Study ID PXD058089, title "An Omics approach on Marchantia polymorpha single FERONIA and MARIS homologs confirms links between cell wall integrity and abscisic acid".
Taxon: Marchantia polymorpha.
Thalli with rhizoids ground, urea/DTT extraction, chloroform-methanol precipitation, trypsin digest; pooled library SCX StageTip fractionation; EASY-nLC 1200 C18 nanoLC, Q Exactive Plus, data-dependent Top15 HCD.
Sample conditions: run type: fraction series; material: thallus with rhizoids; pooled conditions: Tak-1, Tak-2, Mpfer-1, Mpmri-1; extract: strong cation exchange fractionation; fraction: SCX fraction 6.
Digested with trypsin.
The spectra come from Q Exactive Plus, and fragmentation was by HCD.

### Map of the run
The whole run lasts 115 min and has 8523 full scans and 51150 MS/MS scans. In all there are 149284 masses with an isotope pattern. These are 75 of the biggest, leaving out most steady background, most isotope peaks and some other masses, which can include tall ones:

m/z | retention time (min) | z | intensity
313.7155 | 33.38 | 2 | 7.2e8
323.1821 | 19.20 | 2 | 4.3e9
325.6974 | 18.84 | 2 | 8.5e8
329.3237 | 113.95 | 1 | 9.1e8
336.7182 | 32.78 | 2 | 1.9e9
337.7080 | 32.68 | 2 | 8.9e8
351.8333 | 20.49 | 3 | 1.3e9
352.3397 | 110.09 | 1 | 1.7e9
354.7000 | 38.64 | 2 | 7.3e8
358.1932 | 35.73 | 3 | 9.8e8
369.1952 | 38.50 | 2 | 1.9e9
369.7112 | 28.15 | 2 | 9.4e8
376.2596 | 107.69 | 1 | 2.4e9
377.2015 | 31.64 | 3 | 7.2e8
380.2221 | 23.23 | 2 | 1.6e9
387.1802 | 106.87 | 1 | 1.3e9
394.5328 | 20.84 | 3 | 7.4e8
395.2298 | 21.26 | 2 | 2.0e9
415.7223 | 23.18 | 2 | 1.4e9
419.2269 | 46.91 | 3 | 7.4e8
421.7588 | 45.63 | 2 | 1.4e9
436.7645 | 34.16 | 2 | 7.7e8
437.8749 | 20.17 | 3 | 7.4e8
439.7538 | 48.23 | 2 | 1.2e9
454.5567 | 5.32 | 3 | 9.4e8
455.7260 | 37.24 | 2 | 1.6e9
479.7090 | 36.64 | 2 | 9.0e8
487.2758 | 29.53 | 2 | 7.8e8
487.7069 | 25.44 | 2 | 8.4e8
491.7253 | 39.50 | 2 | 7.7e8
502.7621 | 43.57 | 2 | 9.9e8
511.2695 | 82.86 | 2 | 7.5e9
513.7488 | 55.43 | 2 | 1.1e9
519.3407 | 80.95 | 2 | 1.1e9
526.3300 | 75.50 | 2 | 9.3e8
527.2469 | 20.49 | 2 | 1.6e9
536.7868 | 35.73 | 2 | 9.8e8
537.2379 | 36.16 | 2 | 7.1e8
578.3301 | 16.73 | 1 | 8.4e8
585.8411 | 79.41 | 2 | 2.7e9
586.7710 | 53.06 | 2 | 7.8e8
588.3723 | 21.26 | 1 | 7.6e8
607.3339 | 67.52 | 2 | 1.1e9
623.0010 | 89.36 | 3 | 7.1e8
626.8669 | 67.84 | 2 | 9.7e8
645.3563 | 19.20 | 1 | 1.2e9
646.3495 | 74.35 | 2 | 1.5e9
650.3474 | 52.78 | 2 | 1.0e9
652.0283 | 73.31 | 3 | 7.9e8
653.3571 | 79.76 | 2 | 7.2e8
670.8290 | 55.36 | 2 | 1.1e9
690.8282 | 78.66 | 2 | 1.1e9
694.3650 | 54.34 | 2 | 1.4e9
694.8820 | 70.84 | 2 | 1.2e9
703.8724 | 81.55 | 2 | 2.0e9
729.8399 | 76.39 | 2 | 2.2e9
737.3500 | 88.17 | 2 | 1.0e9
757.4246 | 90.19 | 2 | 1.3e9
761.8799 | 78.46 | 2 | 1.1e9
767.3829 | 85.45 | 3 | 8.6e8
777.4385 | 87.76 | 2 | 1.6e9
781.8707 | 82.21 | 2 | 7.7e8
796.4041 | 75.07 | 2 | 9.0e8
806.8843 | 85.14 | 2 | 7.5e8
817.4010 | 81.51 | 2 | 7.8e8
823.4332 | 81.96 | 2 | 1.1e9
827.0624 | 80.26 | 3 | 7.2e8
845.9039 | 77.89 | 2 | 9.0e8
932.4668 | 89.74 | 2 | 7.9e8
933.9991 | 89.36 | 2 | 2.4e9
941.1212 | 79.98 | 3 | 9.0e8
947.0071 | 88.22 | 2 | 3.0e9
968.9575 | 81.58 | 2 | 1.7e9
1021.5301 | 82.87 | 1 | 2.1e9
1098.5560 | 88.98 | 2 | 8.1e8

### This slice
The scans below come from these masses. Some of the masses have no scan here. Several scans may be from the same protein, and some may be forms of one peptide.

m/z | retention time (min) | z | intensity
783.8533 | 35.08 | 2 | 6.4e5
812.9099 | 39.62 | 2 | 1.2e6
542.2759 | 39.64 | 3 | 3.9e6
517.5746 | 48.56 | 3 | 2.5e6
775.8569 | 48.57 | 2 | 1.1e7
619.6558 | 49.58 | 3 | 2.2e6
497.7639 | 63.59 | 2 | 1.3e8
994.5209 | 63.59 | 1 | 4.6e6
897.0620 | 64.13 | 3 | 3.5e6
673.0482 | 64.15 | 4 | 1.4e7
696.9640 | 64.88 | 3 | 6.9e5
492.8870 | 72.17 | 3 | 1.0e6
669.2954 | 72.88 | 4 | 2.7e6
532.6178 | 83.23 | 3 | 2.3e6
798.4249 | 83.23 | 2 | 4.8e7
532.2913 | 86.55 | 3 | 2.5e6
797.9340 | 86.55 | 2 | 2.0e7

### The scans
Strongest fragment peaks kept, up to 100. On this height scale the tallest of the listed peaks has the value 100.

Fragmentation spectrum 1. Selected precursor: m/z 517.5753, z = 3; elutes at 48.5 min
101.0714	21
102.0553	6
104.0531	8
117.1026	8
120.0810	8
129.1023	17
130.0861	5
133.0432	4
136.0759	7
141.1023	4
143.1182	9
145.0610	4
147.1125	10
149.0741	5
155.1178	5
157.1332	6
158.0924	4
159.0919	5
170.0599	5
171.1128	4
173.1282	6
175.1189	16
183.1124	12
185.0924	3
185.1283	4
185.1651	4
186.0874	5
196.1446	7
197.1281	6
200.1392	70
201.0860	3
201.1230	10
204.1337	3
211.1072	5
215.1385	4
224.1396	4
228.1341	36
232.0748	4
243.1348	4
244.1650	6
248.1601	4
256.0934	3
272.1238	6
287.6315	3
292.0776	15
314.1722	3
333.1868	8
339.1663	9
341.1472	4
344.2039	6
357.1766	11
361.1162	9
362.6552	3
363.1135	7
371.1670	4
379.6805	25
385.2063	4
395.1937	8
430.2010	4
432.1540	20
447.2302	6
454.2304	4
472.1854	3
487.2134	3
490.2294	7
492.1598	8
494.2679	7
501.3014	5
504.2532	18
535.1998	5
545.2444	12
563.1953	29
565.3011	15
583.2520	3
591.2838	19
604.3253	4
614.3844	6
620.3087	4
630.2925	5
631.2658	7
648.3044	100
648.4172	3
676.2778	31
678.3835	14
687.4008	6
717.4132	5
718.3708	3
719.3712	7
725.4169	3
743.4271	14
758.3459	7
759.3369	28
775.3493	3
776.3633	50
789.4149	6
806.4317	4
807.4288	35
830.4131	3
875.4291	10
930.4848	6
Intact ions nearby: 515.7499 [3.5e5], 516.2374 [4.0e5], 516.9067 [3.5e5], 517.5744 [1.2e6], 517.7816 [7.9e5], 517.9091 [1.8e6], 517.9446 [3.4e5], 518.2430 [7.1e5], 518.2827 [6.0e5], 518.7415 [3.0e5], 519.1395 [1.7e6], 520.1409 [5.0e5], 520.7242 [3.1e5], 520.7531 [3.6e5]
Peak labels:
mz,ion
175.12,y1
333.19,y3
447.23,y4
504.25,y5
591.28,y6
648.30,y7
776.36,y8
875.43,y9
292.08,b2
363.11,b3
492.16,b4
563.20,b5
676.28,b6
775.35,b7
158.09,y1-NH3
430.20,y4-NH3
287.63,y6-NH3²⁺
630.29,y7-H2O
758.35,y8-H2O
759.34,y8-NH3
379.68,y8-H2O²⁺
535.20,a5
272.12,int(AEA)
314.17,int(EAI)
361.12,int(C(+57.02)AE)
385.21,int(AEAI)
432.15,int(C(+57.02)AEA)
101.07,immonium Q
102.06,immonium E
104.05,immonium M
133.04,immonium C(cam)
Possible sequences:
* MC(+57.02)AEAIVQGSGNGTR 0.99
Protein: Geranylgeranyl diphosphate reductase, chloroplastic (Mp_4g20130, A0AAF6BBV5)

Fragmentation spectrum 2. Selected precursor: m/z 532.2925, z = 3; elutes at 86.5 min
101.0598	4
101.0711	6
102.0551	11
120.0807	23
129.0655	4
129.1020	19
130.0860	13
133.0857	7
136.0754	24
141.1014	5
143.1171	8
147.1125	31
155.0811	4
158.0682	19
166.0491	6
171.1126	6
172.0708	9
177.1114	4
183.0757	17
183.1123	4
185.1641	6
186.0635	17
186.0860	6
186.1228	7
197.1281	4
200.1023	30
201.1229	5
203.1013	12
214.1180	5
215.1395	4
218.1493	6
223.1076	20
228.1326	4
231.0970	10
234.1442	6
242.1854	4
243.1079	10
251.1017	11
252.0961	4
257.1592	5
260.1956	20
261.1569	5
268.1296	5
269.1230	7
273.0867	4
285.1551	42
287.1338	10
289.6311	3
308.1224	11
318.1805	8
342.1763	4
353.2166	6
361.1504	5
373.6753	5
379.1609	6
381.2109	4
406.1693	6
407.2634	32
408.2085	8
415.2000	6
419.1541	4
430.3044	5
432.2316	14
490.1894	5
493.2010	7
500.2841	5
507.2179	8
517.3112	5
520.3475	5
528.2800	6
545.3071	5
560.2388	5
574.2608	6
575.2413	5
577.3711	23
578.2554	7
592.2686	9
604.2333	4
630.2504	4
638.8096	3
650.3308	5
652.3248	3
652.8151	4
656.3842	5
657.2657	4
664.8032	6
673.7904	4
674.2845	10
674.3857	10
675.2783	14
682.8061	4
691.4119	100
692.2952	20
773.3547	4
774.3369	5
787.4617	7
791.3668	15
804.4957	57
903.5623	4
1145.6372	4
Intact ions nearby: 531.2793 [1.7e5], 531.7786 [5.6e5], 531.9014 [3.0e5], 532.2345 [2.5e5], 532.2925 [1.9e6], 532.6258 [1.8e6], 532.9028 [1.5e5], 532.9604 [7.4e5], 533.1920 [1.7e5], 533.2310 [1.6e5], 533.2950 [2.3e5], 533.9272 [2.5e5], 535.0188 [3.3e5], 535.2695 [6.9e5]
Peak labels:
mz,ion
147.11,y1
260.20,y2
407.26,y3
520.35,y4
577.37,y5
691.41,y6
804.50,y7
903.56,y8
200.10,b2
287.13,b3
507.22,b5
578.26,b6
692.30,b7
791.37,b8
129.10,y1-H2O
130.09,y1-NH3
242.19,y2-H2O
674.39,y6-NH3
787.46,y7-NH3
183.08,b2-NH3
269.12,b3-H2O
490.19,b5-NH3
560.24,b6-H2O
674.28,b7-H2O
773.35,b8-H2O
774.34,b8-NH3
129.07,int(GA)
143.12,int(GL-CO)
171.11,int(GL)
172.07,int(NG)
186.09,int(AN)
186.12,int(NV-CO)
214.12,int(NV)
223.11,int(SY-CO)
228.13,int(IN)
243.11,int(GAN)
251.10,int(SY)
261.16,int(LF)
285.16,int(ANV)
308.12,int(SYG)
318.18,int(GLF)
342.18,int(GANV)
361.15,int(QSY-H2O)
379.16,int(QSY)
406.17,int(YGAN)
101.07,immonium Q
120.08,immonium F
136.08,immonium Y
Possible sequences:
* AQSYGANVINGLFLK 0.99
Protein: Geranylgeranyl diphosphate reductase, chloroplastic (Mp_4g20130, A0AAF6BBV5)

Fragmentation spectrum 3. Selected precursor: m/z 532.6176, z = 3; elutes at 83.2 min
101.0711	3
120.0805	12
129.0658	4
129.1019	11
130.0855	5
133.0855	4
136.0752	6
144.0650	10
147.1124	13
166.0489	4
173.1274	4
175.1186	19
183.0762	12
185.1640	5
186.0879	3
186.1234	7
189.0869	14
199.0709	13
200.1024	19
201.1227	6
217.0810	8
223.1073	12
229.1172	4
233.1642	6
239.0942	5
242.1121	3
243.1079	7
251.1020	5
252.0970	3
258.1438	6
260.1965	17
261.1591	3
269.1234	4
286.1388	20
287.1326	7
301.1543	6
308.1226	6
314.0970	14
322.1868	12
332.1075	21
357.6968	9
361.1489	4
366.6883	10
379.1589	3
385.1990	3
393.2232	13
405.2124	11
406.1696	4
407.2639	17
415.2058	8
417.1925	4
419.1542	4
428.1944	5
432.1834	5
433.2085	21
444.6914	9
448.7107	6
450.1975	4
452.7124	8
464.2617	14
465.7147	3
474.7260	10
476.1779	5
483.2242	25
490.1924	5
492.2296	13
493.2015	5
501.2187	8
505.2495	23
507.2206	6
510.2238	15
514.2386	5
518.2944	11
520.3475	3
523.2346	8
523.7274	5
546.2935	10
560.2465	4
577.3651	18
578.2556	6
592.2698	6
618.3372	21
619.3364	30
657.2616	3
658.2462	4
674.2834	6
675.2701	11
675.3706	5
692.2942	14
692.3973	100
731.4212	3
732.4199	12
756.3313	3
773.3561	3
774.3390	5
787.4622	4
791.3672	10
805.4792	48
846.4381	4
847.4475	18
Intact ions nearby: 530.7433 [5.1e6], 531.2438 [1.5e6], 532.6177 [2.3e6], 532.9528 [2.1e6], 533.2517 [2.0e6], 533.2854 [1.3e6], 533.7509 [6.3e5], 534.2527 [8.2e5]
Against scan 2, the neutral mass is about 0.98 Da heavier. Shared peaks include that scan's b6, b7, b8, y1, y2, y3, y4 and y5. Moved by the same mass: that scan's y6 to 692.40, y7 to 805.48.
Peak labels:
mz,ion
147.11,y1
260.20,y2
407.26,y3
520.35,y4
577.37,y5
692.40,y6
805.48,y7
200.10,b2
287.13,b3
450.20,b4
507.22,b5
578.26,b6
692.29,b7
791.37,b8
129.10,y1-H2O
130.09,y1-NH3
675.37,y6-NH3
183.08,b2-NH3
269.12,b3-H2O
432.18,b4-H2O
490.19,b5-NH3
560.25,b6-H2O
674.28,b7-H2O
675.27,b7-NH3
773.36,b8-H2O
774.34,b8-NH3
243.11,int(GAN)
286.14,int(IN(+0.98)G)
308.12,int(SYG)
361.15,int(QSY-H2O)
379.16,int(QSY)
406.17,int(YGAN)
433.21,int(N(+0.98)GLF)
101.07,immonium Q
120.08,immonium F
136.08,immonium Y
Possible sequences:
* AQSYGANVIN(+0.98)GLFLK 0.99
Protein: Geranylgeranyl diphosphate reductase, chloroplastic (Mp_4g20130, A0AAF6BBV5)

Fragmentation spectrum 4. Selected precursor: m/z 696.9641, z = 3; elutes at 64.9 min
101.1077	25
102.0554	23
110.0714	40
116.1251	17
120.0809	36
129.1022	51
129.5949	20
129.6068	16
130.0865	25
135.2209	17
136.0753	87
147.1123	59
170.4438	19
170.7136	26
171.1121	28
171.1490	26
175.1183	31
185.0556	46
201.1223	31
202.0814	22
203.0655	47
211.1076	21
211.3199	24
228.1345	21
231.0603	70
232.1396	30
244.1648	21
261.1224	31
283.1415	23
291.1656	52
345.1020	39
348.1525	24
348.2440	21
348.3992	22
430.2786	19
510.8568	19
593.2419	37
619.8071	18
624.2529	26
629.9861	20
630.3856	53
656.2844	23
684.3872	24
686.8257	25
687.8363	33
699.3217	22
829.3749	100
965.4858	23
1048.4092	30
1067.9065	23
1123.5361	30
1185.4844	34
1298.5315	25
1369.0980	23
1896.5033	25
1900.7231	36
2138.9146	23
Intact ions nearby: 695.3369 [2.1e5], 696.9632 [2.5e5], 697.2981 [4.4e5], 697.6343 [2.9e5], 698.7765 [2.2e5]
Peak labels:
mz,ion
147.11,y1
291.17,y3
656.28,y6
1048.41,y9
1185.48,y10
593.24,y10²⁺
699.32,y12²⁺
829.37,y14²⁺
231.06,b2
345.10,b3
129.10,y1-H2O
130.09,y1-NH3
203.07,a2
348.15,int(SPY)
101.11,immonium K
110.07,immonium H
136.08,immonium Y
Possible sequences:
* DDNSPYVLHYNDYSDGSK 0.99
Protein: Geranylgeranyl diphosphate reductase, chloroplastic (Mp_4g20130, A0AAF6BBV5)

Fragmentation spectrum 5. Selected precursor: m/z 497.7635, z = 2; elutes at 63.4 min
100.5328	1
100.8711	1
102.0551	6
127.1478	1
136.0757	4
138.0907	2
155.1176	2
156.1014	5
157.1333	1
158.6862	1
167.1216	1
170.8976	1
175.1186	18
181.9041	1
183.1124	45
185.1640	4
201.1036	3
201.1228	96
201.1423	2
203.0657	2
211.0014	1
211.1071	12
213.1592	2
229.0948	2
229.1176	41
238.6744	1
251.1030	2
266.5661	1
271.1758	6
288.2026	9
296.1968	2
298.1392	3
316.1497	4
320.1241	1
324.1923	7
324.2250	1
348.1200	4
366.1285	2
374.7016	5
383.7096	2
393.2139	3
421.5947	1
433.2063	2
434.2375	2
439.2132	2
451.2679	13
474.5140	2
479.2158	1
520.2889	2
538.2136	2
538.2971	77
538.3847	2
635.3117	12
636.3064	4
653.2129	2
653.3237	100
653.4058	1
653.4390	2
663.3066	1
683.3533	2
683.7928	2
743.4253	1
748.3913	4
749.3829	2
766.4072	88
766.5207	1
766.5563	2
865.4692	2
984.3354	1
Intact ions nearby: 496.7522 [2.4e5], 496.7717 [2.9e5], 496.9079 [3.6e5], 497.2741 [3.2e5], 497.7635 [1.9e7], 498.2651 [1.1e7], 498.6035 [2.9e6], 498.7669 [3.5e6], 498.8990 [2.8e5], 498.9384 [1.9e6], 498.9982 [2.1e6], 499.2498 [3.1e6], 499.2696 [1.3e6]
Peak labels:
mz,ion
175.12,y1
288.20,y2
451.27,y3
538.30,y4
653.32,y5
766.41,y6
383.71,y6²⁺
865.47,y7
229.12,b2
271.18,y2-NH3
434.24,y3-NH3
520.29,y4-H2O
635.31,y5-H2O
748.39,y6-H2O
749.38,y6-NH3
374.70,y6-H2O²⁺
211.11,b2-H2O
324.19,b3-H2O
439.21,b4-H2O
102.06,a1
201.12,a2
185.16,int(VL-CO)
203.07,int(DS)
213.16,int(VL)
251.10,int(SY)
298.14,int(LDS-H2O)
316.15,int(LDS)
348.12,int(DSY-H2O)
366.13,int(DSY)
479.22,int(LDSY)
136.08,immonium Y
Possible sequences:
* EVLDSYLR 0.99
Protein: Geranylgeranyl diphosphate reductase, chloroplastic (Mp_4g20130, A0AAF6BBV5)

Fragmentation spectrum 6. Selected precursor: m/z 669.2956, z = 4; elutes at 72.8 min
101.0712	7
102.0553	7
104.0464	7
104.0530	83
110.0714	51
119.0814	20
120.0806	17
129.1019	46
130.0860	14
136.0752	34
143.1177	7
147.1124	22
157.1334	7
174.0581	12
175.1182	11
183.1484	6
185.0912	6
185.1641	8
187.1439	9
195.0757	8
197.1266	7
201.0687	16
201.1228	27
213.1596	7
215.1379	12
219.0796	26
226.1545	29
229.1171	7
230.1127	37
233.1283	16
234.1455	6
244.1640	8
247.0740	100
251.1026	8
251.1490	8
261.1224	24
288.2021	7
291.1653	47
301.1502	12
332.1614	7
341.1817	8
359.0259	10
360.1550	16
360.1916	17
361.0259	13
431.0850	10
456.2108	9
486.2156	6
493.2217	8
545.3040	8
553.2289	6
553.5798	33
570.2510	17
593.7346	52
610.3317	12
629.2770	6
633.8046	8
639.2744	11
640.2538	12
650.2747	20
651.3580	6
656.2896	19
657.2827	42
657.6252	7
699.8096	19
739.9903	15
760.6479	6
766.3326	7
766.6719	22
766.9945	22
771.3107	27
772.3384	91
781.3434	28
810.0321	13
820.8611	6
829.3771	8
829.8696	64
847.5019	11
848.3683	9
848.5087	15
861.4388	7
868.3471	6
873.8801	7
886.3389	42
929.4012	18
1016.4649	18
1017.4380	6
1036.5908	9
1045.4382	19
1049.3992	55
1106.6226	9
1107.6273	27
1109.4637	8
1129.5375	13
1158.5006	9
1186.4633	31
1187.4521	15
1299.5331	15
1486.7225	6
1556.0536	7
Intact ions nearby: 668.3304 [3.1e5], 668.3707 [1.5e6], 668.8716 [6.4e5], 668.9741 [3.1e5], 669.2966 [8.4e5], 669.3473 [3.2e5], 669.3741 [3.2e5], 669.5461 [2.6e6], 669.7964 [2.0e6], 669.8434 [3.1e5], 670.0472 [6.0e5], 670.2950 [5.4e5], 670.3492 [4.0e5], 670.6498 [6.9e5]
Relative to scan 4, the neutral mass is about 585.28 Da heavier. Shared peaks include that scan's y1, y3 and y6.
Peak labels:
mz,ion
147.11,y1
234.15,y2
291.17,y3
493.22,y5
656.29,y6
771.31,y7
886.34,y8
1049.40,y9
1186.46,y10
593.73,y10²⁺
1299.53,y11
650.27,y11²⁺
699.81,y12²⁺
781.34,y13²⁺
829.87,y14²⁺
553.58,y14³⁺
1045.44,y18²⁺
1109.46,y19²⁺
739.99,y19³⁺
772.34,y20³⁺
810.03,y21³⁺
848.37,y22³⁺
247.07,b2
360.16,b3
929.40,b8
129.10,y1-H2O
130.09,y1-NH3
820.86,y14-H2O²⁺
219.08,a2
332.16,a3
185.09,int(SP)
185.16,int(VL-CO)
201.12,int(DI-CO)
213.16,int(VL)
226.15,int(PK)
229.12,int(DI)
233.13,int(PY-CO)
251.10,int(YS)
251.15,int(LH)
261.12,int(PY)
341.18,int(PKD)
360.19,int(PYV)
456.21,int(PKDD)
570.25,int(PKDDN)
610.33,int(PYVLH)
657.28,int(PKDDNS)
104.05,immonium M
110.07,immonium H
136.08,immonium Y
Possible sequences:
* MDIPKDDNSPYVLHYN(+0.98)DYSDGSK 0.99
Protein: Geranylgeranyl diphosphate reductase, chloroplastic (Mp_4g20130, A0AAF6BBV5)

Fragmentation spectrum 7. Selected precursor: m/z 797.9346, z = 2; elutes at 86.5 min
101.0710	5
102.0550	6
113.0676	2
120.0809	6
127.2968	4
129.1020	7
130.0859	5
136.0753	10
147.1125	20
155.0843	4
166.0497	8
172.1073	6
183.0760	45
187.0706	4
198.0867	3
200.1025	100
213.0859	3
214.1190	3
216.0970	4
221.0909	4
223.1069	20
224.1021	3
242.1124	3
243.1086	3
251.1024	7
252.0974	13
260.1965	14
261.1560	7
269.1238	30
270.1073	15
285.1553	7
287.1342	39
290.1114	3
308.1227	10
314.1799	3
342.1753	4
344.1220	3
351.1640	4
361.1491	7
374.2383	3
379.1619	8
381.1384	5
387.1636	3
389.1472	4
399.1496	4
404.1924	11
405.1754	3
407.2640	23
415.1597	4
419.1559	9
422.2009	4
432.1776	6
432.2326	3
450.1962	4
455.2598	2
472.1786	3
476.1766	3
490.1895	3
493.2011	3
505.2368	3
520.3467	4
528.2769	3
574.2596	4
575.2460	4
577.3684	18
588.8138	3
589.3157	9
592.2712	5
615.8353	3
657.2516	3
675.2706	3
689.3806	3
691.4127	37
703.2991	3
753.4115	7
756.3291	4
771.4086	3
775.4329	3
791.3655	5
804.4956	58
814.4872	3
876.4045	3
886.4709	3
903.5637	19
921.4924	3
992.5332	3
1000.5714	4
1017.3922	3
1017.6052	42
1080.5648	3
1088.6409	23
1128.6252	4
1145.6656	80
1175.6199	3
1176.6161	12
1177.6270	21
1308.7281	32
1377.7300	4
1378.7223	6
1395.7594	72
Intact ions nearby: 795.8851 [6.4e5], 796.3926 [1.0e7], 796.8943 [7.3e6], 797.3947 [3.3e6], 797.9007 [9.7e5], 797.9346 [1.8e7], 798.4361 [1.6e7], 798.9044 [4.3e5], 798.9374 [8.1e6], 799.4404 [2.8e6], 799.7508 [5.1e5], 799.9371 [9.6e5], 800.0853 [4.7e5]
The same neutral mass as scan 2, in a different charge state and at about the same time. Recurring here: that scan's y1, y2, y3, y4, y5, y6, y7 and y8.
Peak labels:
mz,ion
147.11,y1
260.20,y2
407.26,y3
520.35,y4
577.37,y5
691.41,y6
804.50,y7
903.56,y8
1017.61,y9
1088.64,y10
1145.67,y11
1308.73,y12
1395.76,y13
200.10,b2
287.13,b3
450.20,b4
791.37,b8
129.10,y1-H2O
130.09,y1-NH3
1000.57,y9-NH3
1378.72,y13-NH3
689.38,y13-H2O²⁺
753.41,y14-H2O²⁺
183.08,b2-NH3
269.12,b3-H2O
270.11,b3-NH3
490.19,b5-NH3
675.27,b7-NH3
172.11,a2
422.20,a4
198.09,int(QS-H2O)
214.12,int(NV)
216.10,int(QS)
221.09,int(YG)
223.11,int(SY-CO)
243.11,int(GAN)
251.10,int(SY)
285.16,int(ANV)
290.11,int(SYG-H2O)
308.12,int(SYG)
342.18,int(GANV)
361.15,int(QSY-H2O)
379.16,int(QSY)
101.07,immonium Q
120.08,immonium F
136.08,immonium Y
Possible sequences:
* AQSYGANVINGLFLK 0.99
Protein: Geranylgeranyl diphosphate reductase, chloroplastic (Mp_4g20130, A0AAF6BBV5)

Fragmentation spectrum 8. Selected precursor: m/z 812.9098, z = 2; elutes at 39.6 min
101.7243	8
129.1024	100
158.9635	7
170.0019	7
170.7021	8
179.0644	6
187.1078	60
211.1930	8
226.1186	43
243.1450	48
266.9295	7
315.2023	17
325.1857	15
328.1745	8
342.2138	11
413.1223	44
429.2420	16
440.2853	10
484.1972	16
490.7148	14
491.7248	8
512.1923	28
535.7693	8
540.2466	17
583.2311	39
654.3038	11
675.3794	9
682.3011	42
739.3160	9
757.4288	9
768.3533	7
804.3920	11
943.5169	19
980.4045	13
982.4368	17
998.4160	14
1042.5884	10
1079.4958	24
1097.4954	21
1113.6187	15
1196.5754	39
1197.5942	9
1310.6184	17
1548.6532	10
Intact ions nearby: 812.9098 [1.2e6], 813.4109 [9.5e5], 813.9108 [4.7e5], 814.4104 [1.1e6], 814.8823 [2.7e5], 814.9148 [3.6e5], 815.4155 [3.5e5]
Peak labels:
mz,ion
187.11,y2
315.20,y3
429.24,y4
943.52,y10
1042.59,y11
1113.62,y12
675.38,y14²⁺
413.12,b3
512.19,b4
583.23,b5
682.30,b6
739.32,b7
1097.50,b11
1196.58,b12
1310.62,b13
490.71,b10-H2O²⁺
1079.50,b11-H2O
540.25,b11-H2O²⁺
484.20,a4
654.30,a6
804.39,precursor-NH3²⁺
243.15,int(NK)
342.21,int(VNK)
Possible sequences:
* C(+57.02)DHVAVGTGTVVNKPA 0.99
Protein: Geranylgeranyl diphosphate reductase, chloroplastic (Mp_4g20130, A0AAF6BBV5)

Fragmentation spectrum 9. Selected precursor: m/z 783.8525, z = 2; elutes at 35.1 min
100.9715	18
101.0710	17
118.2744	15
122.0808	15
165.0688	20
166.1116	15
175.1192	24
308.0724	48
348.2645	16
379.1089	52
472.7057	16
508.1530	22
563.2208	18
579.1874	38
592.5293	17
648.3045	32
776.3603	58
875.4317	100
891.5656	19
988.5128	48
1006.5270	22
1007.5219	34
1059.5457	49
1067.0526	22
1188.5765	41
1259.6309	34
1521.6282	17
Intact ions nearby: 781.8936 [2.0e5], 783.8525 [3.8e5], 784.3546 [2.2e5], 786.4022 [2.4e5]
Relative to scan 1, the neutral mass is about 15.99 Da heavier. The peaks in common include that scan's y1, y7, y8 and y9. Shifted by that mass: that scan's b2 to 308.07, b3 to 379.11, b4 to 508.15, b5 to 579.19.
Peak labels:
mz,ion
175.12,y1
648.30,y7
776.36,y8
875.43,y9
988.51,y10
1059.55,y11
1259.63,y13
308.07,b2
379.11,b3
508.15,b4
579.19,b5
101.07,immonium Q
Possible sequences:
* M(+15.99)C(+57.02)AEAIVQGSGNGTR 0.99
Protein: Geranylgeranyl diphosphate reductase, chloroplastic (Mp_4g20130, A0AAF6BBV5)

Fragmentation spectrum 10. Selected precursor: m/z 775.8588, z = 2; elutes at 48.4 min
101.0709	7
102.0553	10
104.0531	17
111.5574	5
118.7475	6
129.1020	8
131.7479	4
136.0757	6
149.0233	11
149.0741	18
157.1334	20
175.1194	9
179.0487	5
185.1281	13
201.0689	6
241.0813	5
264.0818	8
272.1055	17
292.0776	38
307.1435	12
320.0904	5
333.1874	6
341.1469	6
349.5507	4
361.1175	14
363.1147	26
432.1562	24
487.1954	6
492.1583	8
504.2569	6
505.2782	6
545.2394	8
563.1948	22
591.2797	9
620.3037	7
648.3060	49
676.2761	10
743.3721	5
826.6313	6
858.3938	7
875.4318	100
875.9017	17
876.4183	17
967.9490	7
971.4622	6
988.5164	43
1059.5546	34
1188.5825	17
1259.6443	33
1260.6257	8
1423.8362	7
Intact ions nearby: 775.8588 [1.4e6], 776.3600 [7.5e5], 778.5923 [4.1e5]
Same neutral mass as scan 1, in a different charge state and at about the same time. Recurring here: scan 1's b5, b6, y1, y3, y5, y6, y7 and y9.
Peak labels:
mz,ion
175.12,y1
333.19,y3
504.26,y5
591.28,y6
648.31,y7
875.43,y9
988.52,y10
1059.55,y11
1259.64,y13
292.08,b2
363.11,b3
492.16,b4
563.19,b5
676.28,b6
264.08,a2
157.13,int(AI-CO)
185.13,int(AI)
361.12,int(C(+57.02)AE)
432.16,int(C(+57.02)AEA)
101.07,immonium Q
102.06,immonium E
104.05,immonium M
Possible sequences:
* MC(+57.02)AEAIVQGSGNGTR 0.99
Protein: Geranylgeranyl diphosphate reductase, chloroplastic (Mp_4g20130, A0AAF6BBV5)

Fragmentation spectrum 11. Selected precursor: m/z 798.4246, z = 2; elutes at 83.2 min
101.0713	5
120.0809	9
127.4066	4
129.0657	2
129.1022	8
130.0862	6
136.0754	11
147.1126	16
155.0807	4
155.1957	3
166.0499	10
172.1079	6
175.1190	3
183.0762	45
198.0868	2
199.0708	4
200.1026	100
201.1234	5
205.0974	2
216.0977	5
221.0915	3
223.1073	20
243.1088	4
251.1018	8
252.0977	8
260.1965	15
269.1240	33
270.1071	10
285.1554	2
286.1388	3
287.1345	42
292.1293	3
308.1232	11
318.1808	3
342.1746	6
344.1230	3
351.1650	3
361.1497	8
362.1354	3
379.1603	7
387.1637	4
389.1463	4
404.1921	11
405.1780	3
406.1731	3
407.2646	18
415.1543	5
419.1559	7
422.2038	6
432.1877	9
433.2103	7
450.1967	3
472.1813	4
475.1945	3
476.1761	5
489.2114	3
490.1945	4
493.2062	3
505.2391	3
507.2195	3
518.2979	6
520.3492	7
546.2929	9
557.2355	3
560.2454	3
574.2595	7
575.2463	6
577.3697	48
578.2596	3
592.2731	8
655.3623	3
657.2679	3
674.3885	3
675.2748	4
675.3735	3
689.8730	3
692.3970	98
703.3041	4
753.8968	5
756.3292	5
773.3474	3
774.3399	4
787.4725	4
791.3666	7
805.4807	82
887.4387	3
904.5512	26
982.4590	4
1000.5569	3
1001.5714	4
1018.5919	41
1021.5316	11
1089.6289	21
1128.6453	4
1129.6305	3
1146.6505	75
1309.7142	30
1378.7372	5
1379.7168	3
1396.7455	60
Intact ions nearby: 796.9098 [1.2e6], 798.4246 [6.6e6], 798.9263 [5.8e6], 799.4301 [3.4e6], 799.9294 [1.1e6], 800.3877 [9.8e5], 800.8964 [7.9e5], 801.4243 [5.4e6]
Same neutral mass as scan 3, at another charge and at about the same time. The peaks in common include scan 3's b8, y1, y2, y3, y4, y5, y6 and y7.
Peak labels:
mz,ion
147.11,y1
260.20,y2
407.26,y3
520.35,y4
577.37,y5
692.40,y6
805.48,y7
904.55,y8
1018.59,y9
1089.63,y10
1146.65,y11
1309.71,y12
655.36,y12²⁺
1396.75,y13
200.10,b2
287.13,b3
450.20,b4
507.22,b5
578.26,b6
791.37,b8
129.10,y1-H2O
130.09,y1-NH3
675.37,y6-NH3
1001.57,y9-NH3
1129.63,y11-NH3
1378.74,y13-H2O
1379.72,y13-NH3
689.87,y13-H2O²⁺
753.90,y14-H2O²⁺
183.08,b2-NH3
269.12,b3-H2O
270.11,b3-NH3
432.19,b4-H2O
489.21,b5-H2O
490.19,b5-NH3
560.25,b6-H2O
675.27,b7-NH3
774.34,b8-NH3
172.11,a2
422.20,a4
129.07,int(GA)
198.09,int(QS-H2O)
216.10,int(QS)
221.09,int(YG)
223.11,int(SY-CO)
243.11,int(GAN)
251.10,int(SY)
285.16,int(ANV)
286.14,int(IN(+0.98)G)
292.13,int(YGA)
308.12,int(SYG)
318.18,int(GLF)
342.17,int(GANV)
361.15,int(QSY-H2O)
379.16,int(QSY)
406.17,int(YGAN)
433.21,int(N(+0.98)GLF)
101.07,immonium Q
120.08,immonium F
136.08,immonium Y
Possible sequences:
* AQSYGANVIN(+0.98)GLFLK 0.99
Protein: Geranylgeranyl diphosphate reductase, chloroplastic (Mp_4g20130, A0AAF6BBV5)

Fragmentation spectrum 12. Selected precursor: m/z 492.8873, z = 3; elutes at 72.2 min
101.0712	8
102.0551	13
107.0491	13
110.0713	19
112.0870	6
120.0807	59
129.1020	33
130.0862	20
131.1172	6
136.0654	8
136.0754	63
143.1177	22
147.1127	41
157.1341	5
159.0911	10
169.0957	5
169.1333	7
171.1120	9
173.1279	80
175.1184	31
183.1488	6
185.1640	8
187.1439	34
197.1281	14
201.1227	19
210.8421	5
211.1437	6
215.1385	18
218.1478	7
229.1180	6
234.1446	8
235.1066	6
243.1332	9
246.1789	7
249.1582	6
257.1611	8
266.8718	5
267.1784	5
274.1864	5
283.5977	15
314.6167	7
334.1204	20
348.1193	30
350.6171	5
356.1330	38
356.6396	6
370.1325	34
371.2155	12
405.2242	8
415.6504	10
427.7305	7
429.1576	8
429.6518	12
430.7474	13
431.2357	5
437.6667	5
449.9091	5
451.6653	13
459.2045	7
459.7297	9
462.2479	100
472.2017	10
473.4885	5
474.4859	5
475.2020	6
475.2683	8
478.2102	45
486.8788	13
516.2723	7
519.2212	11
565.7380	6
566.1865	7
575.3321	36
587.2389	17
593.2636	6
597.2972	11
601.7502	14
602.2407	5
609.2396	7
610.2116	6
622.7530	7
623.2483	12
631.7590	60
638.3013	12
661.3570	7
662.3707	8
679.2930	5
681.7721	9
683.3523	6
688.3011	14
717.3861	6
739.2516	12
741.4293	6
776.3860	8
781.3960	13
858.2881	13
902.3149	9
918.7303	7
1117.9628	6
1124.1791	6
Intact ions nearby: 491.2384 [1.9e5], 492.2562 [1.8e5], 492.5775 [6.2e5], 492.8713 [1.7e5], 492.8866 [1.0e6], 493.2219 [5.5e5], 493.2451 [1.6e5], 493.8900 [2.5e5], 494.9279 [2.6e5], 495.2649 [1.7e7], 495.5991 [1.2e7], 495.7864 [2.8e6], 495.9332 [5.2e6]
Peak labels:
mz,ion
175.12,y1
274.19,y2
405.22,y3
462.25,y4
575.33,y5
631.76,y10²⁺
688.30,y11²⁺
459.20,y11³⁺
215.14,b2
610.21,b5
739.25,b6
902.31,b7
257.16,y2-NH3
565.74,y9-H2O²⁺
622.75,y10-H2O²⁺
623.25,y10-NH3²⁺
679.29,y11-H2O²⁺
197.13,b2-H2O
187.14,a2
486.88,precursor-H2O³⁺
102.06,immonium E
112.09,immonium R-NH3
136.08,immonium Y
Possible sequences:
* TLNENEYIGMVR with a calcium ion in place of two protons (+37.947 Da); the site is not settled 0.90
Protein: Geranylgeranyl diphosphate reductase, chloroplastic (Mp_4g20130, A0AAF6BBV5)

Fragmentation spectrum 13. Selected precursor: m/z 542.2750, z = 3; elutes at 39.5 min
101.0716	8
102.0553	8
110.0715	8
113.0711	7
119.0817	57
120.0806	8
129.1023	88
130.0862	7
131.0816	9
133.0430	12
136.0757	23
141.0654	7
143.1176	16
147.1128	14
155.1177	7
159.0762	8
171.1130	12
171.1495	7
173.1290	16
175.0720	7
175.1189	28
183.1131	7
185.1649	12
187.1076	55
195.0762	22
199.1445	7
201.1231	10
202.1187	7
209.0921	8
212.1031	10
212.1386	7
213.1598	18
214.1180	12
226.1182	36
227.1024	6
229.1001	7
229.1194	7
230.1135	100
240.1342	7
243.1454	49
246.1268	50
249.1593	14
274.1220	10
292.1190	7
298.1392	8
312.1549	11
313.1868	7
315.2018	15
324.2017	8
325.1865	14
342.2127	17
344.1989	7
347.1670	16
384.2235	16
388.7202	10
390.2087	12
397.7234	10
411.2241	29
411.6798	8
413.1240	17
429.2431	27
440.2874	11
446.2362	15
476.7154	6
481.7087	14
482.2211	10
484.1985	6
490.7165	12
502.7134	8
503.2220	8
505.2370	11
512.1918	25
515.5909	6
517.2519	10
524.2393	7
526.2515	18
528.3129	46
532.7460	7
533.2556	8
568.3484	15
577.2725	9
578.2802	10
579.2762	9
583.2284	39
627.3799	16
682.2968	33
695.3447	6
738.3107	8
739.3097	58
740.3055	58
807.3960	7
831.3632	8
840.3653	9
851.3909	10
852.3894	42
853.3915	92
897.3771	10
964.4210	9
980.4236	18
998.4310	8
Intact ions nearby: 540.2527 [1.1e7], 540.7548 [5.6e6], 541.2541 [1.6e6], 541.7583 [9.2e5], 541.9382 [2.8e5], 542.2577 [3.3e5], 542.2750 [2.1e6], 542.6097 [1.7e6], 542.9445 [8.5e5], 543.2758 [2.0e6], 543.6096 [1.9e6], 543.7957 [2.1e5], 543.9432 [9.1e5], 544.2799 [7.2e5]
The same neutral mass as scan 8, in a different charge state and at about the same time. Recurring here: that scan's b3, b4, b5, b6, b7, y2, y3 and y4.
Peak labels:
mz,ion
187.11,y2
315.20,y3
429.24,y4
528.31,y5
627.38,y6
413.12,b3
512.19,b4
583.23,b5
292.12,b5²⁺
682.30,b6
739.31,b7
840.37,b8
897.38,b9
998.43,b10
384.22,y8-H2O²⁺
411.68,b8-H2O²⁺
980.42,b10-H2O
490.72,b10-H2O²⁺
133.04,a1
484.20,a4
313.19,int(VVN)
342.21,int(VNK)
110.07,immonium H
Possible sequences:
* C(+57.02)DHVAVGTGTVVNKPA 0.99
Protein: Geranylgeranyl diphosphate reductase, chloroplastic (Mp_4g20130, A0AAF6BBV5)

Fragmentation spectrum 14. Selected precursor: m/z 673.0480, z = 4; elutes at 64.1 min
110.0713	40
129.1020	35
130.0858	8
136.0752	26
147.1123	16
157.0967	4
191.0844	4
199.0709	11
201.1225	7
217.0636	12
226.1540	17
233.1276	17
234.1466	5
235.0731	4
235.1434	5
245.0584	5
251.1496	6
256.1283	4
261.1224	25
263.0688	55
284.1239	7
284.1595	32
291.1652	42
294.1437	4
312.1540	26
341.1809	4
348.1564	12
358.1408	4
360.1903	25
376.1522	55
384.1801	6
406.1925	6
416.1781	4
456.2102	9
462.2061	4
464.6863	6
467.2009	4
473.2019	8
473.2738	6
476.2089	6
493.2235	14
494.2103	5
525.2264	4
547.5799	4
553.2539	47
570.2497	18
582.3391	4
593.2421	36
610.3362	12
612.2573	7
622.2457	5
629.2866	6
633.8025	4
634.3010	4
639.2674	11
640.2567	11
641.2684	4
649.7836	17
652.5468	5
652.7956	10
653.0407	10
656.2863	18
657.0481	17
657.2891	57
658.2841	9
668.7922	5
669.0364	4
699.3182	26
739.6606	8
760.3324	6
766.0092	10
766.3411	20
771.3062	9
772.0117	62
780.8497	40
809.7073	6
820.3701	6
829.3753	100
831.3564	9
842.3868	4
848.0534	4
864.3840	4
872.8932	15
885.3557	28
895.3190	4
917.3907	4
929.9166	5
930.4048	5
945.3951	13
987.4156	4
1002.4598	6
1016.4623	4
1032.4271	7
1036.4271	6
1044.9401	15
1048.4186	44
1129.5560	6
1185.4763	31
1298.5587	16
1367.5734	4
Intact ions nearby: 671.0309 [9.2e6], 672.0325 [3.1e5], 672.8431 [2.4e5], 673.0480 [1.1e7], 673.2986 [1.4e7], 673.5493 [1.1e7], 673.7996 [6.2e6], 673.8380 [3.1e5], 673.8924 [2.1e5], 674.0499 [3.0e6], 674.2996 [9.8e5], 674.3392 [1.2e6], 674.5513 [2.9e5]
Against scan 6, the neutral mass is about 15.01 Da heavier. The peaks in common include scan 6's y1, y2, y3, y5, y6 and y7.
Peak labels:
mz,ion
147.11,y1
234.15,y2
291.17,y3
406.19,y4
493.22,y5
656.29,y6
771.31,y7
885.36,y8
1048.42,y9
1185.48,y10
593.24,y10²⁺
1298.56,y11
649.78,y11²⁺
699.32,y12²⁺
780.85,y13²⁺
829.38,y14²⁺
553.25,y14³⁺
872.89,y15²⁺
929.92,y16²⁺
1044.94,y18²⁺
739.66,y19³⁺
772.01,y20³⁺
809.71,y21³⁺
848.05,y22³⁺
263.07,b2
376.15,b3
473.20,b4
831.36,b7
416.18,b7²⁺
945.40,b8
1032.43,b9
129.10,y1-H2O
130.09,y1-NH3
641.27,y11-NH3²⁺
820.37,y14-H2O²⁺
864.38,y15-NH3²⁺
1036.43,y18-NH3²⁺
199.07,b2-CH4SO
245.06,b2-H2O
312.15,b3-CH4SO
358.14,b3-H2O
464.69,b8-NH3²⁺
235.07,a2
348.16,a3
657.05,precursor-CH4SO⁴⁺
668.79,precursor-NH3⁴⁺
226.15,int(PK)
233.13,int(PY-CO)
251.15,int(LH)
261.12,int(PY)
341.18,int(PKD)
360.19,int(PYV)
456.21,int(PKDD)
473.27,int(PYVL)
570.25,int(PKDDN)
610.34,int(PYVLH)
110.07,immonium H
136.08,immonium Y
Possible sequences:
* M(+15.99)DIPKDDNSPYVLHYNDYSDGSK 0.99
Protein: Geranylgeranyl diphosphate reductase, chloroplastic (Mp_4g20130, A0AAF6BBV5)

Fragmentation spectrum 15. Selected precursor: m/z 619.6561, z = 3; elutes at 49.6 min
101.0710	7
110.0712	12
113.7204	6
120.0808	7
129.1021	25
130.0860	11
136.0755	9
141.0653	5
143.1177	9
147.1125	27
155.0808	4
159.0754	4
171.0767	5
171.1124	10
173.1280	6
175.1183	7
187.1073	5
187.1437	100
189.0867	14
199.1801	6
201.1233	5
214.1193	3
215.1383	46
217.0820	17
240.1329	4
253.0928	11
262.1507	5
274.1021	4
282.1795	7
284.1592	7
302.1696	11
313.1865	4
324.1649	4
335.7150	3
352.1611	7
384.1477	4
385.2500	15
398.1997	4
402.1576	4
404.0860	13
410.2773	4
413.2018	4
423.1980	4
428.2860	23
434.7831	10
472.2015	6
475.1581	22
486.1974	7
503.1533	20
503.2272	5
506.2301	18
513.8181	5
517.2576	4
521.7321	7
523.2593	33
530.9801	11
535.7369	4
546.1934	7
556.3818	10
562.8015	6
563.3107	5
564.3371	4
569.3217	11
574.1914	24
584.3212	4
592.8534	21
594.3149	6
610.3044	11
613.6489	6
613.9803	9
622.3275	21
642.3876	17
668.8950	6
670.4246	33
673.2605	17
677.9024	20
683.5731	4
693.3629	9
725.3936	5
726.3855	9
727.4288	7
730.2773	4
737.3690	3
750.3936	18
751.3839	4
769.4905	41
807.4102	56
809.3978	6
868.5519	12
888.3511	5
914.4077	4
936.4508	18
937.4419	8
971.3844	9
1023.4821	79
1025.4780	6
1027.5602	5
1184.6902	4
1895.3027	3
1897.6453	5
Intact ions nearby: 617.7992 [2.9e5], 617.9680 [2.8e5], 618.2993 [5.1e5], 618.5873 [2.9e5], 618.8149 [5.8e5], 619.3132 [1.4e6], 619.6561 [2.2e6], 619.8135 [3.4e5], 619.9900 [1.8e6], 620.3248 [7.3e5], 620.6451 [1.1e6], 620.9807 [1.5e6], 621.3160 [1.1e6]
Peak labels:
mz,ion
147.11,y1
428.29,y4
556.38,y5
670.42,y6
335.72,y6²⁺
769.49,y7
385.25,y7²⁺
868.55,y8
434.78,y8²⁺
513.82,y10²⁺
564.34,y11²⁺
1184.69,y12
592.85,y12²⁺
642.39,y13²⁺
677.90,y14²⁺
530.98,y16³⁺
569.32,y17³⁺
404.09,b3
503.15,b4
574.19,b5
673.26,b6
730.28,b7
888.35,b9
129.10,y1-H2O
130.09,y1-NH3
410.28,y4-H2O
668.90,y14-H2O²⁺
971.38,b10-H2O
486.20,b10-H2O²⁺
535.74,b11-H2O²⁺
475.16,a4
546.19,a5
613.65,precursor-H2O³⁺
613.98,precursor-NH3³⁺
282.18,int(PAI)
313.19,int(VVN)
352.16,int(DHV)
423.20,int(DHVA)
110.07,immonium H
Possible sequences:
* C(+47.98)DHVAVGTGTVVNKPAIK 0.85
* anything else 0.15
Protein: Geranylgeranyl diphosphate reductase, chloroplastic (Mp_4g20130, A0AAF6BBV5)

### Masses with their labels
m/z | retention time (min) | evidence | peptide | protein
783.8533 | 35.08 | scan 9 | M(+15.99)C(+57.02)AEAIVQGSGNGTR | Geranylgeranyl diphosphate reductase, chloroplastic (A0AAF6BBV5)
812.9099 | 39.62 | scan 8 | C(+57.02)DHVAVGTGTVVNKPA | Geranylgeranyl diphosphate reductase, chloroplastic (A0AAF6BBV5)
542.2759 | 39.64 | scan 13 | C(+57.02)DHVAVGTGTVVNKPA | Geranylgeranyl diphosphate reductase, chloroplastic (A0AAF6BBV5)
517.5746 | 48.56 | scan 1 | MC(+57.02)AEAIVQGSGNGTR | Geranylgeranyl diphosphate reductase, chloroplastic (A0AAF6BBV5)
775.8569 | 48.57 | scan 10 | MC(+57.02)AEAIVQGSGNGTR | Geranylgeranyl diphosphate reductase, chloroplastic (A0AAF6BBV5)
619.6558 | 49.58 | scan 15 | C(+47.98)DHVAVGTGTVVNKPAIK | Geranylgeranyl diphosphate reductase, chloroplastic (A0AAF6BBV5)
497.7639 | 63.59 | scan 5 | EVLDSYLR | Geranylgeranyl diphosphate reductase, chloroplastic (A0AAF6BBV5)
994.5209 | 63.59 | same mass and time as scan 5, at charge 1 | EVLDSYLR | Geranylgeranyl diphosphate reductase, chloroplastic (A0AAF6BBV5)
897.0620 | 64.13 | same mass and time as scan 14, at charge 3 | M(+15.99)DIPKDDNSPYVLHYNDYSDGSK | Geranylgeranyl diphosphate reductase, chloroplastic (A0AAF6BBV5)
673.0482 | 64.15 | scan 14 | M(+15.99)DIPKDDNSPYVLHYNDYSDGSK | Geranylgeranyl diphosphate reductase, chloroplastic (A0AAF6BBV5)
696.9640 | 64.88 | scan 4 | DDNSPYVLHYNDYSDGSK | Geranylgeranyl diphosphate reductase, chloroplastic (A0AAF6BBV5)
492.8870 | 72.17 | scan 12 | TLNENEYIGMVR plus a calcium ion in place of two protons (+37.947 Da), site not determined | Geranylgeranyl diphosphate reductase, chloroplastic (A0AAF6BBV5)
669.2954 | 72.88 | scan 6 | MDIPKDDNSPYVLHYN(+0.98)DYSDGSK | Geranylgeranyl diphosphate reductase, chloroplastic (A0AAF6BBV5)
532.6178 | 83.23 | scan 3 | AQSYGANVIN(+0.98)GLFLK | Geranylgeranyl diphosphate reductase, chloroplastic (A0AAF6BBV5)
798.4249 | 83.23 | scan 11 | AQSYGANVIN(+0.98)GLFLK | Geranylgeranyl diphosphate reductase, chloroplastic (A0AAF6BBV5)
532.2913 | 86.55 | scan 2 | AQSYGANVINGLFLK | Geranylgeranyl diphosphate reductase, chloroplastic (A0AAF6BBV5)
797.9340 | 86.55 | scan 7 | AQSYGANVINGLFLK | Geranylgeranyl diphosphate reductase, chloroplastic (A0AAF6BBV5)

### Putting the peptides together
- Scans 1, 2, 3, 4, 5, 6, 7, 8, 9, 10, 11, 12, 13, 14 and 15: 8 peptides of Geranylgeranyl diphosphate reductase, chloroplastic (Mp_4g20130, A0AAF6BBV5). These scans cover residues 196-207, 209-216, 219-256, 331-348 and 415-429 of its 527 residues.